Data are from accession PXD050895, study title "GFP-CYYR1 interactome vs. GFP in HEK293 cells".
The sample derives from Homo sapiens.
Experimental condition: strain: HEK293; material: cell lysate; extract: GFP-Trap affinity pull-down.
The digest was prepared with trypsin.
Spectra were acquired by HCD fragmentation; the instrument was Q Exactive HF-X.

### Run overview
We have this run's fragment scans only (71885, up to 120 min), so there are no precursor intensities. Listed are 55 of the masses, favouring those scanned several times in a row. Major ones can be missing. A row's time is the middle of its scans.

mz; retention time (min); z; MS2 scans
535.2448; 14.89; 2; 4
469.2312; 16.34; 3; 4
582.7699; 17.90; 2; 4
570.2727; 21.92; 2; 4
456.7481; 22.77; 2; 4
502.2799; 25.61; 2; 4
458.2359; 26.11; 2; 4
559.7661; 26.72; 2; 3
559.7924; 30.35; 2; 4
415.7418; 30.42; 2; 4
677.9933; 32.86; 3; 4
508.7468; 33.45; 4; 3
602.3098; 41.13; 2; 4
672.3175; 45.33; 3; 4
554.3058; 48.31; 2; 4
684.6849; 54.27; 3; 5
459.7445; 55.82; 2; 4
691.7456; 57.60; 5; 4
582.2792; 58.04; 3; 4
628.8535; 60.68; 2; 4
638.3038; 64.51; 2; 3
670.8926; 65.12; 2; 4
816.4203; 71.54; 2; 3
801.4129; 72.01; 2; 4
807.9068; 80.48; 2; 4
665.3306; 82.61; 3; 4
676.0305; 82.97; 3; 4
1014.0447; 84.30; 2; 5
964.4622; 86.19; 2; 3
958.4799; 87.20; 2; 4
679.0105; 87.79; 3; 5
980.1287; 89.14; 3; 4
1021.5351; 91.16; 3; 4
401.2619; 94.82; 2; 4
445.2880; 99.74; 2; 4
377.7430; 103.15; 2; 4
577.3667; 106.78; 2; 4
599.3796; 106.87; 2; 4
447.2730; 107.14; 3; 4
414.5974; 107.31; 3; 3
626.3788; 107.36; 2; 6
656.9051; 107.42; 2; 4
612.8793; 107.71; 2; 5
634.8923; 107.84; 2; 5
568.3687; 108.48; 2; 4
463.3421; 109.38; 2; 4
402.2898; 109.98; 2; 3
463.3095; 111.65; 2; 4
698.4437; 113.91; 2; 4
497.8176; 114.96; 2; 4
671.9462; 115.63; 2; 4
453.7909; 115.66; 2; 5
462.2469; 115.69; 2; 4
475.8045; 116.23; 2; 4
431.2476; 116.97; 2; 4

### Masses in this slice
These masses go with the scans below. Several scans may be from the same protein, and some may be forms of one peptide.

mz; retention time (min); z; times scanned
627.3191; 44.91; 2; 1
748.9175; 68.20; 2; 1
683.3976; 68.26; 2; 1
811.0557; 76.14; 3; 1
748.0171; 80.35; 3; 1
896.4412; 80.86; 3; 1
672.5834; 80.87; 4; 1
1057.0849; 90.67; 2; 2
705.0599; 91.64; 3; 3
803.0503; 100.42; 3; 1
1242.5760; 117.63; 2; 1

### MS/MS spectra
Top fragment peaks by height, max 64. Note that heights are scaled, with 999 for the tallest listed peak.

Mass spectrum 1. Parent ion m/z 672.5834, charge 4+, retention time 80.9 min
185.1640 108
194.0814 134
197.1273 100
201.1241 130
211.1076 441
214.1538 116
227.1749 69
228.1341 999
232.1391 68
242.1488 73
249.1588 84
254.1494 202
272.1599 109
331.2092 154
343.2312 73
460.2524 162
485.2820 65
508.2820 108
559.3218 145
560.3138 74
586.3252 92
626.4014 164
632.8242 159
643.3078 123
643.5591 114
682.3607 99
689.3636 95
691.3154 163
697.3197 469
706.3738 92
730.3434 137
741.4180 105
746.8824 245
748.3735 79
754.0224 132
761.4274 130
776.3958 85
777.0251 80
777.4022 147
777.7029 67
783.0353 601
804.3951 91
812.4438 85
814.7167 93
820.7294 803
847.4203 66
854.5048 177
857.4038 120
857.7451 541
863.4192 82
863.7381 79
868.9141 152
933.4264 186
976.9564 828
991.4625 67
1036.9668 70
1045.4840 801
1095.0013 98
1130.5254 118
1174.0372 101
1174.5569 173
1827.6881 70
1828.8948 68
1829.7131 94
Best hit: VQISAVHSEEDIDRCVEAFVEVGR, 0.99
Protein: 2-amino-3-ketobutyrate coenzyme A ligase, mitochondrial (GCAT, O75600)
Explained peaks:
185.1640 108 unknown
194.0814 134 unknown
197.1273 100 unknown
201.1241 130 internal IS
211.1076 441 b2-NH3
214.1538 116 internal QI-CO
227.1749 69 unknown
228.1341 999 b2
232.1391 68 y2
242.1488 73 internal QI
249.1588 84 unknown
254.1494 202 internal ISA-H2O
272.1599 109 internal ISA
331.2092 154 y3
343.2312 73 unknown
460.2524 162 y4
485.2820 65 unknown
508.2820 108 unknown
559.3218 145 y5
560.3138 74 unknown
586.3252 92 unknown
626.4014 164 unknown
632.8242 159 y11 2+
643.3078 123 unknown
643.5591 114 unknown
682.3607 99 unknown
689.3636 95 y6-NH3
691.3154 163 unknown
697.3197 469 y18 3+
706.3738 92 unknown
730.3434 137 y19 3+
741.4180 105 unknown
746.8824 245 y13 2+
748.3735 79 unknown
754.0224 132 y20 3+
761.4274 130 unknown
776.3958 85 unknown
777.0251 80 unknown
777.4022 147 unknown
777.7029 67 unknown
783.0353 601 y21 3+
804.3951 91 y14 2+
812.4438 85 unknown
814.7167 93 unknown
820.7294 803 y22 3+
847.4203 66 unknown
854.5048 177 unknown
857.4038 120 unknown
857.7451 541 unknown
863.4192 82 y23 3+
863.7381 79 unknown
868.9141 152 y15 2+
933.4264 186 y16 2+
976.9564 828 y17 2+
991.4625 67 b18 2+
1036.9668 70 y18-NH3 2+
1045.4840 801 y18 2+
1095.0013 98 y19 2+
1130.5254 118 y20 2+
1174.0372 101 y21 2+
1174.5569 173 unknown
1827.6881 70 unknown
1828.8948 68 unknown
1829.7131 94 unknown

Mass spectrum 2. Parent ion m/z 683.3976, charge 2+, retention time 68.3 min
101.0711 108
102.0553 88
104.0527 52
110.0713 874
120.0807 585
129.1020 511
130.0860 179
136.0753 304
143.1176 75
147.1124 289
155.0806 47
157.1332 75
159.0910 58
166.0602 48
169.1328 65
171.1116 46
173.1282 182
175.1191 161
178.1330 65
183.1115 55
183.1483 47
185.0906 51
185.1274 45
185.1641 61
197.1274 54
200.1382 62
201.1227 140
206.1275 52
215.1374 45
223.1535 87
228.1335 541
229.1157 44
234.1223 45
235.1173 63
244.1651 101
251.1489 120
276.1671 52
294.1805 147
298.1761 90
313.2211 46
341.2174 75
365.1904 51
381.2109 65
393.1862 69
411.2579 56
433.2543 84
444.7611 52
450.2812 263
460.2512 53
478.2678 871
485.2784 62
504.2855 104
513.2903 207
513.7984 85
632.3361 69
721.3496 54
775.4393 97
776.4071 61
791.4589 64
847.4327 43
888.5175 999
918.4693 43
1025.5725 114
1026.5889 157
Best hit: LNIHPSLLPSFK, 0.99
Protein: Trifunctional purine biosynthetic protein adenosine-3 (GART, P22102)
Explained peaks:
101.0711 108 unknown
102.0553 88 unknown
104.0527 52 unknown
110.0713 874 immonium H
120.0807 585 immonium F
129.1020 511 y1-H2O
130.0860 179 y1-NH3
136.0753 304 unknown
143.1176 75 unknown
147.1124 289 y1
155.0806 47 unknown
157.1332 75 unknown
159.0910 58 unknown
166.0602 48 unknown
169.1328 65 unknown
171.1116 46 unknown
173.1282 182 internal SL-CO
175.1191 161 unknown
178.1330 65 unknown
183.1115 55 internal SL-H2O
183.1483 47 unknown
185.0906 51 internal PS
185.1274 45 unknown
185.1641 61 unknown
197.1274 54 unknown
200.1382 62 a2
201.1227 140 internal SL
206.1275 52 unknown
215.1374 45 unknown
223.1535 87 internal IH-CO
228.1335 541 b2
229.1157 44 unknown
234.1223 45 unknown
235.1173 63 internal HP
244.1651 101 unknown
251.1489 120 internal IH
276.1671 52 y2-H2O
294.1805 147 y2
298.1761 90 internal PSL
313.2211 46 a3
341.2174 75 b3
365.1904 51 internal NIH
381.2109 65 y3
393.1862 69 unknown
411.2579 56 internal PSLL
433.2543 84 unknown
444.7611 52 b8 2+
450.2812 263 a4
460.2512 53 y4-H2O
478.2678 871 b4
485.2784 62 unknown
504.2855 104 y9-H2O 2+
513.2903 207 y9 2+
513.7984 85 unknown
632.3361 69 unknown
721.3496 54 unknown
775.4393 97 b7
776.4071 61 unknown
791.4589 64 y7
847.4327 43 unknown
888.5175 999 b8
918.4693 43 unknown
1025.5725 114 y9
1026.5889 157 unknown

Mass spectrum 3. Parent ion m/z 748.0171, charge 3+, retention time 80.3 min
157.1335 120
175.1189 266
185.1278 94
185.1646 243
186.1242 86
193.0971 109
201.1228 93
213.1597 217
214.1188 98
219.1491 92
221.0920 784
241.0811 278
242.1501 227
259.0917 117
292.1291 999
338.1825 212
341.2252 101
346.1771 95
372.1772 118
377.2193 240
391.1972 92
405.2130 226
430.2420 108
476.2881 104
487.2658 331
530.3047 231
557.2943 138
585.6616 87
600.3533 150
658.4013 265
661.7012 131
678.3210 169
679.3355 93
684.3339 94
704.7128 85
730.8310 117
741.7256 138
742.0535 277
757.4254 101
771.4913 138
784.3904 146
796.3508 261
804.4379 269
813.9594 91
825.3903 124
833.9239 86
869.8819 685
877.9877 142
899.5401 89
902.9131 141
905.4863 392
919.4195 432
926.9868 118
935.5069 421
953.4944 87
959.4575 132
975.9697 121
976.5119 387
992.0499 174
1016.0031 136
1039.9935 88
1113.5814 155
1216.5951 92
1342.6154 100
Best hit: YGALVFMDECHATGFLGPTGR, 0.99
Protein: 2-amino-3-ketobutyrate coenzyme A ligase, mitochondrial (GCAT, O75600)
Explained peaks:
157.1335 120 internal AL-CO
175.1189 266 y1
185.1278 94 internal AL
185.1646 243 internal LV-CO
186.1242 86 unknown
193.0971 109 a2
201.1228 93 unknown
213.1597 217 internal LV
214.1188 98 unknown
219.1491 92 unknown
221.0920 784 b2
241.0811 278 unknown
242.1501 227 internal GAL
259.0917 117 unknown
292.1291 999 b3
338.1825 212 unknown
341.2252 101 unknown
346.1771 95 unknown
372.1772 118 unknown
377.2193 240 a4
391.1972 92 unknown
405.2130 226 b4
430.2420 108 y4
476.2881 104 unknown
487.2658 331 y5
530.3047 231 unknown
557.2943 138 y11 2+
585.6616 87 unknown
600.3533 150 y6
658.4013 265 unknown
661.7012 131 unknown
678.3210 169 unknown
679.3355 93 unknown
684.3339 94 unknown
704.7128 85 unknown
730.8310 117 y14 2+
741.7256 138 unknown
742.0535 277 unknown
757.4254 101 unknown
771.4913 138 unknown
784.3904 146 unknown
796.3508 261 y15 2+
804.4379 269 y8
813.9594 91 unknown
825.3903 124 unknown
833.9239 86 unknown
869.8819 685 y16 2+
877.9877 142 unknown
899.5401 89 unknown
902.9131 141 unknown
905.4863 392 y9
919.4195 432 y17 2+
926.9868 118 unknown
935.5069 421 unknown
953.4944 87 unknown
959.4575 132 unknown
975.9697 121 y18 2+
976.5119 387 y10
992.0499 174 unknown
1016.0031 136 unknown
1039.9935 88 y20 2+
1113.5814 155 y11
1216.5951 92 y12
1342.6154 100 unknown

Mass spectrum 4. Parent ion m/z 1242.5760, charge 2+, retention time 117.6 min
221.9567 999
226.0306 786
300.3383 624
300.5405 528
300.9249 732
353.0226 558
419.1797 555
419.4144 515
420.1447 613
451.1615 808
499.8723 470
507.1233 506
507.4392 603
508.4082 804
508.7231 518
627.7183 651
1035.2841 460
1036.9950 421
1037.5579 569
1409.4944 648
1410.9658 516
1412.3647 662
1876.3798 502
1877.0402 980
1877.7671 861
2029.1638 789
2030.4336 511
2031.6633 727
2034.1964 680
Best hit: unidentified

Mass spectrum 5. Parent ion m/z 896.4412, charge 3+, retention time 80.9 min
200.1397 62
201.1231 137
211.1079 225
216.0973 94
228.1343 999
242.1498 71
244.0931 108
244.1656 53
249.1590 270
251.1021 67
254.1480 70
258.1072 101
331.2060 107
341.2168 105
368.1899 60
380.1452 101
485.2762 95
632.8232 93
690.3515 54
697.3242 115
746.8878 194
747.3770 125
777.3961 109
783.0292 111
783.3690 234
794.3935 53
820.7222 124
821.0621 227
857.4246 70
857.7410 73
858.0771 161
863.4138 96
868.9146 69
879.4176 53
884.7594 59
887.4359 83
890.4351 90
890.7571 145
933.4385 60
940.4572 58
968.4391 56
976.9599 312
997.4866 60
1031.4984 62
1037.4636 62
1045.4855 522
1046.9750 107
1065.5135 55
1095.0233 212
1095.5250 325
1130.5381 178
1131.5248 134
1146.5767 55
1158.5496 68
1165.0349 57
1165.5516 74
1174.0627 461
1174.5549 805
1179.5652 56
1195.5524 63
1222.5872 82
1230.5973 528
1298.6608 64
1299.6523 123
The same neutral mass as scan 1, at another charge and at about the same time. Recurring here: scan 1's y15 2+, y16 2+, y17 2+, y18 2+, y19 2+, y20 2+, y21 2+ and y23 3+.
Best hit: VQISAVHSEEDIDRCVEAFVEVGR, 0.99
Protein: 2-amino-3-ketobutyrate coenzyme A ligase, mitochondrial (GCAT, O75600)
Explained peaks:
200.1397 62 a2
201.1231 137 internal IS
211.1079 225 b2-NH3
216.0973 94 unknown
228.1343 999 b2
242.1498 71 internal QI
244.0931 108 unknown
244.1656 53 unknown
249.1590 270 unknown
251.1021 67 unknown
254.1480 70 unknown
258.1072 101 unknown
331.2060 107 y3
341.2168 105 b3
368.1899 60 unknown
380.1452 101 unknown
485.2762 95 unknown
632.8232 93 y11 2+
690.3515 54 y12 2+
697.3242 115 unknown
746.8878 194 y13 2+
747.3770 125 unknown
777.3961 109 unknown
783.0292 111 unknown
783.3690 234 unknown
794.3935 53 unknown
820.7222 124 unknown
821.0621 227 unknown
857.4246 70 unknown
857.7410 73 unknown
858.0771 161 unknown
863.4138 96 y23 3+
868.9146 69 y15 2+
879.4176 53 unknown
884.7594 59 unknown
887.4359 83 unknown
890.4351 90 precursor-H2O 3+
890.7571 145 precursor-NH3 3+
933.4385 60 y16 2+
940.4572 58 unknown
968.4391 56 y17-NH3 2+
976.9599 312 y17 2+
997.4866 60 unknown
1031.4984 62 unknown
1037.4636 62 unknown
1045.4855 522 y18 2+
1046.9750 107 unknown
1065.5135 55 unknown
1095.0233 212 y19 2+
1095.5250 325 y19 2+ isotope
1130.5381 178 y20 2+
1131.5248 134 unknown
1146.5767 55 unknown
1158.5496 68 unknown
1165.0349 57 y21-H2O 2+
1165.5516 74 y21-NH3 2+
1174.0627 461 y21 2+
1174.5549 805 y21 2+ isotope
1179.5652 56 unknown
1195.5524 63 b11
1222.5872 82 unknown
1230.5973 528 y22 2+
1298.6608 64 unknown
1299.6523 123 unknown

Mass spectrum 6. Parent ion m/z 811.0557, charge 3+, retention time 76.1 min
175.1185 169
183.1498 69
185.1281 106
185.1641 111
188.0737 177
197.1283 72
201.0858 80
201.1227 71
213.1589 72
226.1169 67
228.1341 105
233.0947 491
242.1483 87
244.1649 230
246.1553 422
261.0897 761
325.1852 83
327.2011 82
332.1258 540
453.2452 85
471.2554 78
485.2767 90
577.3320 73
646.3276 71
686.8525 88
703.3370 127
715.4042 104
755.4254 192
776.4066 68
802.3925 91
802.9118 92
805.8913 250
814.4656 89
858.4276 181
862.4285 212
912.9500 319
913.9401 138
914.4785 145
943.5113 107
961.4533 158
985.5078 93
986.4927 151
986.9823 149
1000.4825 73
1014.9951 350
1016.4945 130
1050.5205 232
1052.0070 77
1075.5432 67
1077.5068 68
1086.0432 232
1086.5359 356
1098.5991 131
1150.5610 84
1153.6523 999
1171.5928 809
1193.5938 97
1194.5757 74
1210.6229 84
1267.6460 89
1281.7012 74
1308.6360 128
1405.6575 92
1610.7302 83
Best hit: MEAAGFTISGASHPICPVMLGDAR, 0.99
Protein: 2-amino-3-ketobutyrate coenzyme A ligase, mitochondrial (GCAT, O75600)
Explained peaks:
175.1185 169 y1
183.1498 69 unknown
185.1281 106 unknown
185.1641 111 unknown
188.0737 177 unknown
197.1283 72 internal PV
201.0858 80 internal EA
201.1227 71 internal IS
213.1589 72 unknown
226.1169 67 unknown
228.1341 105 unknown
233.0947 491 a2
242.1483 87 unknown
244.1649 230 unknown
246.1553 422 y2
261.0897 761 b2
325.1852 83 unknown
327.2011 82 unknown
332.1258 540 b3
453.2452 85 unknown
471.2554 78 unknown
485.2767 90 unknown
577.3320 73 unknown
646.3276 71 unknown
686.8525 88 unknown
703.3370 127 unknown
715.4042 104 unknown
755.4254 192 unknown
776.4066 68 unknown
802.3925 91 unknown
802.9118 92 unknown
805.8913 250 y16 2+
814.4656 89 unknown
858.4276 181 unknown
862.4285 212 y17 2+
912.9500 319 y18 2+
913.9401 138 unknown
914.4785 145 unknown
943.5113 107 unknown
961.4533 158 y9
985.5078 93 unknown
986.4927 151 y19 2+
986.9823 149 unknown
1000.4825 73 unknown
1014.9951 350 y20 2+
1016.4945 130 unknown
1050.5205 232 y21 2+
1052.0070 77 unknown
1075.5432 67 unknown
1077.5068 68 unknown
1086.0432 232 y22 2+
1086.5359 356 y22 2+ isotope
1098.5991 131 unknown
1150.5610 84 y23 2+
1153.6523 999 unknown
1171.5928 809 y11
1193.5938 97 unknown
1194.5757 74 unknown
1210.6229 84 unknown
1267.6460 89 unknown
1281.7012 74 unknown
1308.6360 128 y12
1405.6575 92 unknown
1610.7302 83 unknown

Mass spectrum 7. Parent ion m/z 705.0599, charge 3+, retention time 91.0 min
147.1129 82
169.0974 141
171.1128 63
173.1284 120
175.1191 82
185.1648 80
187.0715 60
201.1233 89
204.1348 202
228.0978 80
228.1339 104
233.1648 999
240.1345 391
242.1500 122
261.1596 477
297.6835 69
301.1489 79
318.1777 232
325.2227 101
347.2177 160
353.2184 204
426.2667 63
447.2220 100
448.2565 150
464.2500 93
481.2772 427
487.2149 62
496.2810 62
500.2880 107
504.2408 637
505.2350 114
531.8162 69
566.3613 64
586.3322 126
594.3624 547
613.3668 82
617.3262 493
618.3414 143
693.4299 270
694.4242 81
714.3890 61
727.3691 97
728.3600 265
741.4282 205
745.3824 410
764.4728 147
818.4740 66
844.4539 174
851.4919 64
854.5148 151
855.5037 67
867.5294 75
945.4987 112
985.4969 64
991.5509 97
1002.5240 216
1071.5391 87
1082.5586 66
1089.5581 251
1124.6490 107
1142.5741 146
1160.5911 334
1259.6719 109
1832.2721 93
Best hit: IFPAALQLVASGTVQLGENGK, 0.99
Protein: Trifunctional purine biosynthetic protein adenosine-3 (GART, P22102)
Explained peaks:
147.1129 82 y1
169.0974 141 internal PA
171.1128 63 internal VA
173.1284 120 internal TV-CO
175.1191 82 unknown
185.1648 80 unknown
187.0715 60 internal GE
201.1233 89 internal TV
204.1348 202 y2
228.0978 80 unknown
228.1339 104 internal VQ
233.1648 999 a2
240.1345 391 internal PAA
242.1500 122 internal LQ
261.1596 477 b2
297.6835 69 unknown
301.1489 79 y3-NH3
318.1777 232 y3
325.2227 101 unknown
347.2177 160 unknown
353.2184 204 internal PAAL
426.2667 63 unknown
447.2220 100 y4
448.2565 150 unknown
464.2500 93 y9-H2O 2+
481.2772 427 internal PAALQ
487.2149 62 y5-NH3
496.2810 62 unknown
500.2880 107 b5
504.2408 637 y5
505.2350 114 unknown
531.8162 69 unknown
566.3613 64 unknown
586.3322 126 unknown
594.3624 547 internal PAALQL
613.3668 82 b6
617.3262 493 y6
618.3414 143 y19 3+
693.4299 270 unknown
694.4242 81 unknown
714.3890 61 unknown
727.3691 97 y7-H2O
728.3600 265 y7-NH3
741.4282 205 b7
745.3824 410 y7
764.4728 147 unknown
818.4740 66 unknown
844.4539 174 y8
851.4919 64 unknown
854.5148 151 b8
855.5037 67 unknown
867.5294 75 unknown
945.4987 112 y9
985.4969 64 y10-NH3
991.5509 97 y20-H2O 2+
1002.5240 216 y10
1071.5391 87 y11-H2O
1082.5586 66 unknown
1089.5581 251 y11
1124.6490 107 unknown
1142.5741 146 y12-H2O
1160.5911 334 y12
1259.6719 109 y13
1832.2721 93 unknown

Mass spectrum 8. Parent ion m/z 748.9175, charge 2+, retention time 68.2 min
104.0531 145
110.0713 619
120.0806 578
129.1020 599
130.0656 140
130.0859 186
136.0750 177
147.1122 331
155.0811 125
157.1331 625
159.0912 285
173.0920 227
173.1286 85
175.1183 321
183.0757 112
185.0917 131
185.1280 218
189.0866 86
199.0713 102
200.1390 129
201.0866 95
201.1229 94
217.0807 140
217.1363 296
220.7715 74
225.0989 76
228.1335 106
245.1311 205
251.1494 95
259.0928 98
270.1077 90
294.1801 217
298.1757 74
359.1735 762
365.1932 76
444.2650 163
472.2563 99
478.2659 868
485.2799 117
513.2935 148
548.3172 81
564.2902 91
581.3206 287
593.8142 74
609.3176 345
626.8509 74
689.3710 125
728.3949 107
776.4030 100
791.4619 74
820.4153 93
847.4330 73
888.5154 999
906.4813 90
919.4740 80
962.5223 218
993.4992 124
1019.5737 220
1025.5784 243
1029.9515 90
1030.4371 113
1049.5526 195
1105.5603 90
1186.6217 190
Relative to scan 2, the neutral mass is about 131.04 Da heavier. The peaks in common include scan 2's y1, y2, y7, y9 and y9 2+. Moved by the same mass: that scan's b2 to 359.17 (b3 here), b3 to 472.26 (b4 here), b4 to 609.32 (b5 here), b7 to 906.48 (b8 here), b8 to 1019.57 (b9 here).
Best hit: MLNIHPSLLPSFK, 0.99
Protein: Trifunctional purine biosynthetic protein adenosine-3 (GART, P22102)
Explained peaks:
104.0531 145 immonium M
110.0713 619 immonium H
120.0806 578 immonium F
129.1020 599 y1-H2O
130.0656 140 unknown
130.0859 186 y1-NH3
136.0750 177 unknown
147.1122 331 y1
155.0811 125 unknown
157.1331 625 unknown
159.0912 285 unknown
173.0920 227 unknown
173.1286 85 internal SL-CO
175.1183 321 unknown
183.0757 112 unknown
185.0917 131 internal PS
185.1280 218 unknown
189.0866 86 unknown
199.0713 102 unknown
200.1390 129 internal LN-CO
201.0866 95 unknown
201.1229 94 internal SL
217.0807 140 unknown
217.1363 296 a2
220.7715 74 unknown
225.0989 76 unknown
228.1335 106 internal LN
245.1311 205 b2
251.1494 95 internal IH
259.0928 98 unknown
270.1077 90 unknown
294.1801 217 y2
298.1757 74 internal PSL
359.1735 762 b3
365.1932 76 internal NIH
444.2650 163 a4
472.2563 99 b4
478.2659 868 y4
485.2799 117 unknown
513.2935 148 y9 2+
548.3172 81 unknown
564.2902 91 unknown
581.3206 287 a5
593.8142 74 b11-NH3 2+
609.3176 345 b5
626.8509 74 y11 2+
689.3710 125 unknown
728.3949 107 unknown
776.4030 100 unknown
791.4619 74 y7
820.4153 93 unknown
847.4330 73 unknown
888.5154 999 y8
906.4813 90 b8
919.4740 80 unknown
962.5223 218 unknown
993.4992 124 unknown
1019.5737 220 b9
1025.5784 243 y9
1029.9515 90 unknown
1030.4371 113 unknown
1049.5526 195 unknown
1105.5603 90 unknown
1186.6217 190 b11-NH3

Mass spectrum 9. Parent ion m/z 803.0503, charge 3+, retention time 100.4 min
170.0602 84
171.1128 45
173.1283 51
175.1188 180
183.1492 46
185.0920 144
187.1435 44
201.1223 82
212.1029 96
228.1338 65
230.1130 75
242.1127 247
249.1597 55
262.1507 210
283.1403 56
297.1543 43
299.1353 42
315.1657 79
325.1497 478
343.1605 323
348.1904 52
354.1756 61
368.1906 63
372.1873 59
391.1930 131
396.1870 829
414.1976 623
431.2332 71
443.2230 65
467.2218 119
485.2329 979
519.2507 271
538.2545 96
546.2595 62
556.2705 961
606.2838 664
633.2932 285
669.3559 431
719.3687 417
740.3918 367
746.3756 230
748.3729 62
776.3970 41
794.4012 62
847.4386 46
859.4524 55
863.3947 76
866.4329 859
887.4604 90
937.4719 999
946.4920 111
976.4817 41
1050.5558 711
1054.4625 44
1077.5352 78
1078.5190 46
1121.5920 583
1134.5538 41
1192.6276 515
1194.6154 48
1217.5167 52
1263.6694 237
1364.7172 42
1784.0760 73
Best hit: ALYYWNNEYIMSLISDNAAR, 0.90
Protein: Serine/threonine-protein phosphatase 2A 56 kDa regulatory subunit delta isoform (PPP2R5D, Q14738)
Explained peaks:
170.0602 84 unknown
171.1128 45 unknown
173.1283 51 unknown
175.1188 180 y1
183.1492 46 unknown
185.0920 144 unknown
187.1435 44 unknown
201.1223 82 unknown
212.1029 96 unknown
228.1338 65 unknown
230.1130 75 unknown
242.1127 247 unknown
249.1597 55 unknown
262.1507 210 unknown
283.1403 56 unknown
297.1543 43 unknown
299.1353 42 unknown
315.1657 79 unknown
325.1497 478 unknown
343.1605 323 unknown
348.1904 52 b3
354.1756 61 unknown
368.1906 63 unknown
372.1873 59 unknown
391.1930 131 unknown
396.1870 829 unknown
414.1976 623 unknown
431.2332 71 y4
443.2230 65 unknown
467.2218 119 unknown
485.2329 979 unknown
519.2507 271 unknown
538.2545 96 unknown
546.2595 62 y5
556.2705 961 unknown
606.2838 664 unknown
633.2932 285 y6
669.3559 431 unknown
719.3687 417 unknown
740.3918 367 unknown
746.3756 230 y7
748.3729 62 unknown
776.3970 41 unknown
794.4012 62 unknown
847.4386 46 unknown
859.4524 55 y8
863.3947 76 unknown
866.4329 859 unknown
887.4604 90 unknown
937.4719 999 unknown
946.4920 111 y9
976.4817 41 unknown
1050.5558 711 unknown
1054.4625 44 b8
1077.5352 78 y10
1078.5190 46 unknown
1121.5920 583 unknown
1134.5538 41 unknown
1192.6276 515 unknown
1194.6154 48 unknown
1217.5167 52 b9
1263.6694 237 unknown
1364.7172 42 unknown
1784.0760 73 unknown
Further peaks fit a co-eluting peptide: IYPEEMIQTGISAIDGMNSIAR [z=3] - y7 (748.37); y8 (863.39); y9 (976.48); y11 (1134.55)

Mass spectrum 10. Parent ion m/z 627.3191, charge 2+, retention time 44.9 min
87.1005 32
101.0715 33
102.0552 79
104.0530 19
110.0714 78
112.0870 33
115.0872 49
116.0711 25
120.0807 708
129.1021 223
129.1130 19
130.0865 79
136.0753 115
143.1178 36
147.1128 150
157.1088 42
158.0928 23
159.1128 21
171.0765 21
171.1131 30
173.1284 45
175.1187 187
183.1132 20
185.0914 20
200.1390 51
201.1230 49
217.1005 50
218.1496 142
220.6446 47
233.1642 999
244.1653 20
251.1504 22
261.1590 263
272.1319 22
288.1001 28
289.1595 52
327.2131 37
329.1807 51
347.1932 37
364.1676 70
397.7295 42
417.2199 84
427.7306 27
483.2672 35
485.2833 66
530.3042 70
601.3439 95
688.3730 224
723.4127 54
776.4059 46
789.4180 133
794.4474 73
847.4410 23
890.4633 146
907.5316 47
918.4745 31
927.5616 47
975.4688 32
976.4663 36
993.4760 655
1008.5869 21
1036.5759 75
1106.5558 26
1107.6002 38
Best hit: FICTTSAIQNR, 0.99
Protein: ATP-citrate synthase (ACLY, P53396)
Explained peaks:
87.1005 32 unknown
101.0715 33 immonium Q
102.0552 79 unknown
104.0530 19 unknown
110.0714 78 unknown
112.0870 33 immonium R-NH3
115.0872 49 unknown
116.0711 25 unknown
120.0807 708 immonium F
129.1021 223 unknown
129.1130 19 immonium R
130.0865 79 unknown
136.0753 115 unknown
143.1178 36 unknown
147.1128 150 unknown
157.1088 42 y1-H2O
158.0928 23 y1-NH3
159.1128 21 unknown
171.0765 21 unknown
171.1131 30 unknown
173.1284 45 unknown
175.1187 187 y1
183.1132 20 unknown
185.0914 20 unknown
200.1390 51 unknown
201.1230 49 unknown
217.1005 50 internal IC
218.1496 142 unknown
220.6446 47 unknown
233.1642 999 a2
244.1653 20 unknown
251.1504 22 unknown
261.1590 263 b2
272.1319 22 y2-NH3
288.1001 28 unknown
289.1595 52 y2
327.2131 37 unknown
329.1807 51 unknown
347.1932 37 unknown
364.1676 70 b3
397.7295 42 unknown
417.2199 84 y3
427.7306 27 unknown
483.2672 35 unknown
485.2833 66 unknown
530.3042 70 y4
601.3439 95 y5
688.3730 224 y6
723.4127 54 unknown
776.4059 46 unknown
789.4180 133 y7
794.4474 73 unknown
847.4410 23 unknown
890.4633 146 y8
907.5316 47 unknown
918.4745 31 unknown
927.5616 47 unknown
975.4688 32 y9-H2O
976.4663 36 y9-H2O isotope
993.4760 655 y9
1008.5869 21 unknown
1036.5759 75 unknown
1106.5558 26 y10
1107.6002 38 unknown
Further peaks fit a co-eluting peptide: RQPILDAIEAK [z=2] - y1 (147.11); y2 (218.15); y3 (347.19); b6 (723.41); b7 (794.45); b8 (907.53); b9 (1036.58)

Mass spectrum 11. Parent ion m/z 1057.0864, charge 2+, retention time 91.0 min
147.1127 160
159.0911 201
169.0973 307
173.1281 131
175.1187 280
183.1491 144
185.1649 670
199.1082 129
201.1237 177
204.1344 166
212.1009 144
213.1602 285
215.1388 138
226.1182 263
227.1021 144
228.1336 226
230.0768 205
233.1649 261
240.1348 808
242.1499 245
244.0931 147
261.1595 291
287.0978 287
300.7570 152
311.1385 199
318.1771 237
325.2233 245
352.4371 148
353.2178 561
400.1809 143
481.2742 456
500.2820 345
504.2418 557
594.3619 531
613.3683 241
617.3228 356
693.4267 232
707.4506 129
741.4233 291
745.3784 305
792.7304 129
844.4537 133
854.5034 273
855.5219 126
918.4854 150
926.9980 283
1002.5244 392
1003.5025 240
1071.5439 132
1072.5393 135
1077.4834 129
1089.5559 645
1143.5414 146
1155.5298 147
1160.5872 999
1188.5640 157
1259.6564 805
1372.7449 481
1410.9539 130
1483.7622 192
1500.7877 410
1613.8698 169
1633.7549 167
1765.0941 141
Same neutral mass as scan 7, at another charge and at about the same time. Recurring here: that scan's y5, y6, y7, y8, y10, y11, y12 and y13.
Best hit: IFPAALQLVASGTVQLGENGK, 0.99
Protein: Trifunctional purine biosynthetic protein adenosine-3 (GART, P22102)
Explained peaks:
147.1127 160 y1
159.0911 201 unknown
169.0973 307 internal PA
173.1281 131 internal TV-CO
175.1187 280 unknown
183.1491 144 unknown
185.1649 670 internal LV-CO
199.1082 129 unknown
201.1237 177 internal TV
204.1344 166 y2
212.1009 144 unknown
213.1602 285 internal LV
215.1388 138 unknown
226.1182 263 unknown
227.1021 144 unknown
228.1336 226 internal VQ
230.0768 205 unknown
233.1649 261 a2
240.1348 808 internal PAA
242.1499 245 internal LQ
244.0931 147 internal EN
261.1595 291 b2
287.0978 287 unknown
300.7570 152 unknown
311.1385 199 unknown
318.1771 237 y3
325.2233 245 unknown
352.4371 148 unknown
353.2178 561 internal PAAL
400.1809 143 unknown
481.2742 456 internal PAALQ
500.2820 345 b5
504.2418 557 y5
594.3619 531 internal PAALQL
613.3683 241 b6
617.3228 356 y6
693.4267 232 unknown
707.4506 129 unknown
741.4233 291 b7
745.3784 305 y7
792.7304 129 unknown
844.4537 133 y8
854.5034 273 b8
855.5219 126 unknown
918.4854 150 y19-NH3 2+
926.9980 283 y19 2+
1002.5244 392 y10
1003.5025 240 unknown
1071.5439 132 y11-H2O
1072.5393 135 y11-NH3
1077.4834 129 unknown
1089.5559 645 y11
1143.5414 146 y12-NH3
1155.5298 147 unknown
1160.5872 999 y12
1188.5640 157 unknown
1259.6564 805 y13
1372.7449 481 y14
1410.9539 130 unknown
1483.7622 192 y15-NH3
1500.7877 410 y15
1613.8698 169 y16
1633.7549 167 unknown
1765.0941 141 unknown

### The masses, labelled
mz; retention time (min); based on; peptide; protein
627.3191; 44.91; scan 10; FICTTSAIQNR; ACLY
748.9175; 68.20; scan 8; MLNIHPSLLPSFK; GART
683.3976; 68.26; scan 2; LNIHPSLLPSFK; GART
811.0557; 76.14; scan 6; MEAAGFTISGASHPICPVMLGDAR; GCAT
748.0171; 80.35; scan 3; YGALVFMDECHATGFLGPTGR; GCAT
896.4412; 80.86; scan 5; VQISAVHSEEDIDRCVEAFVEVGR; GCAT
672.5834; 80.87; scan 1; VQISAVHSEEDIDRCVEAFVEVGR; GCAT
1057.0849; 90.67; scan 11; IFPAALQLVASGTVQLGENGK; GART
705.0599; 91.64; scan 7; IFPAALQLVASGTVQLGENGK; GART
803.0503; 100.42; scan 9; ALYYWNNEYIMSLISDNAAR; PPP2R5D
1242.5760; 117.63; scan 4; unknown; -

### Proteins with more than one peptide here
- Scans 1, 3, 5 and 6: 3 peptides of 2-amino-3-ketobutyrate coenzyme A ligase, mitochondrial (GCAT, O75600). These scans cover residues 224-244, 334-357 and 390-413 of its 419 residues.
- Scans 2, 7, 8 and 11: 3 peptides of Trifunctional purine biosynthetic protein adenosine-3 (GART, P22102). These scans cover residues 911-923 and 983-1003 of its 1010 residues.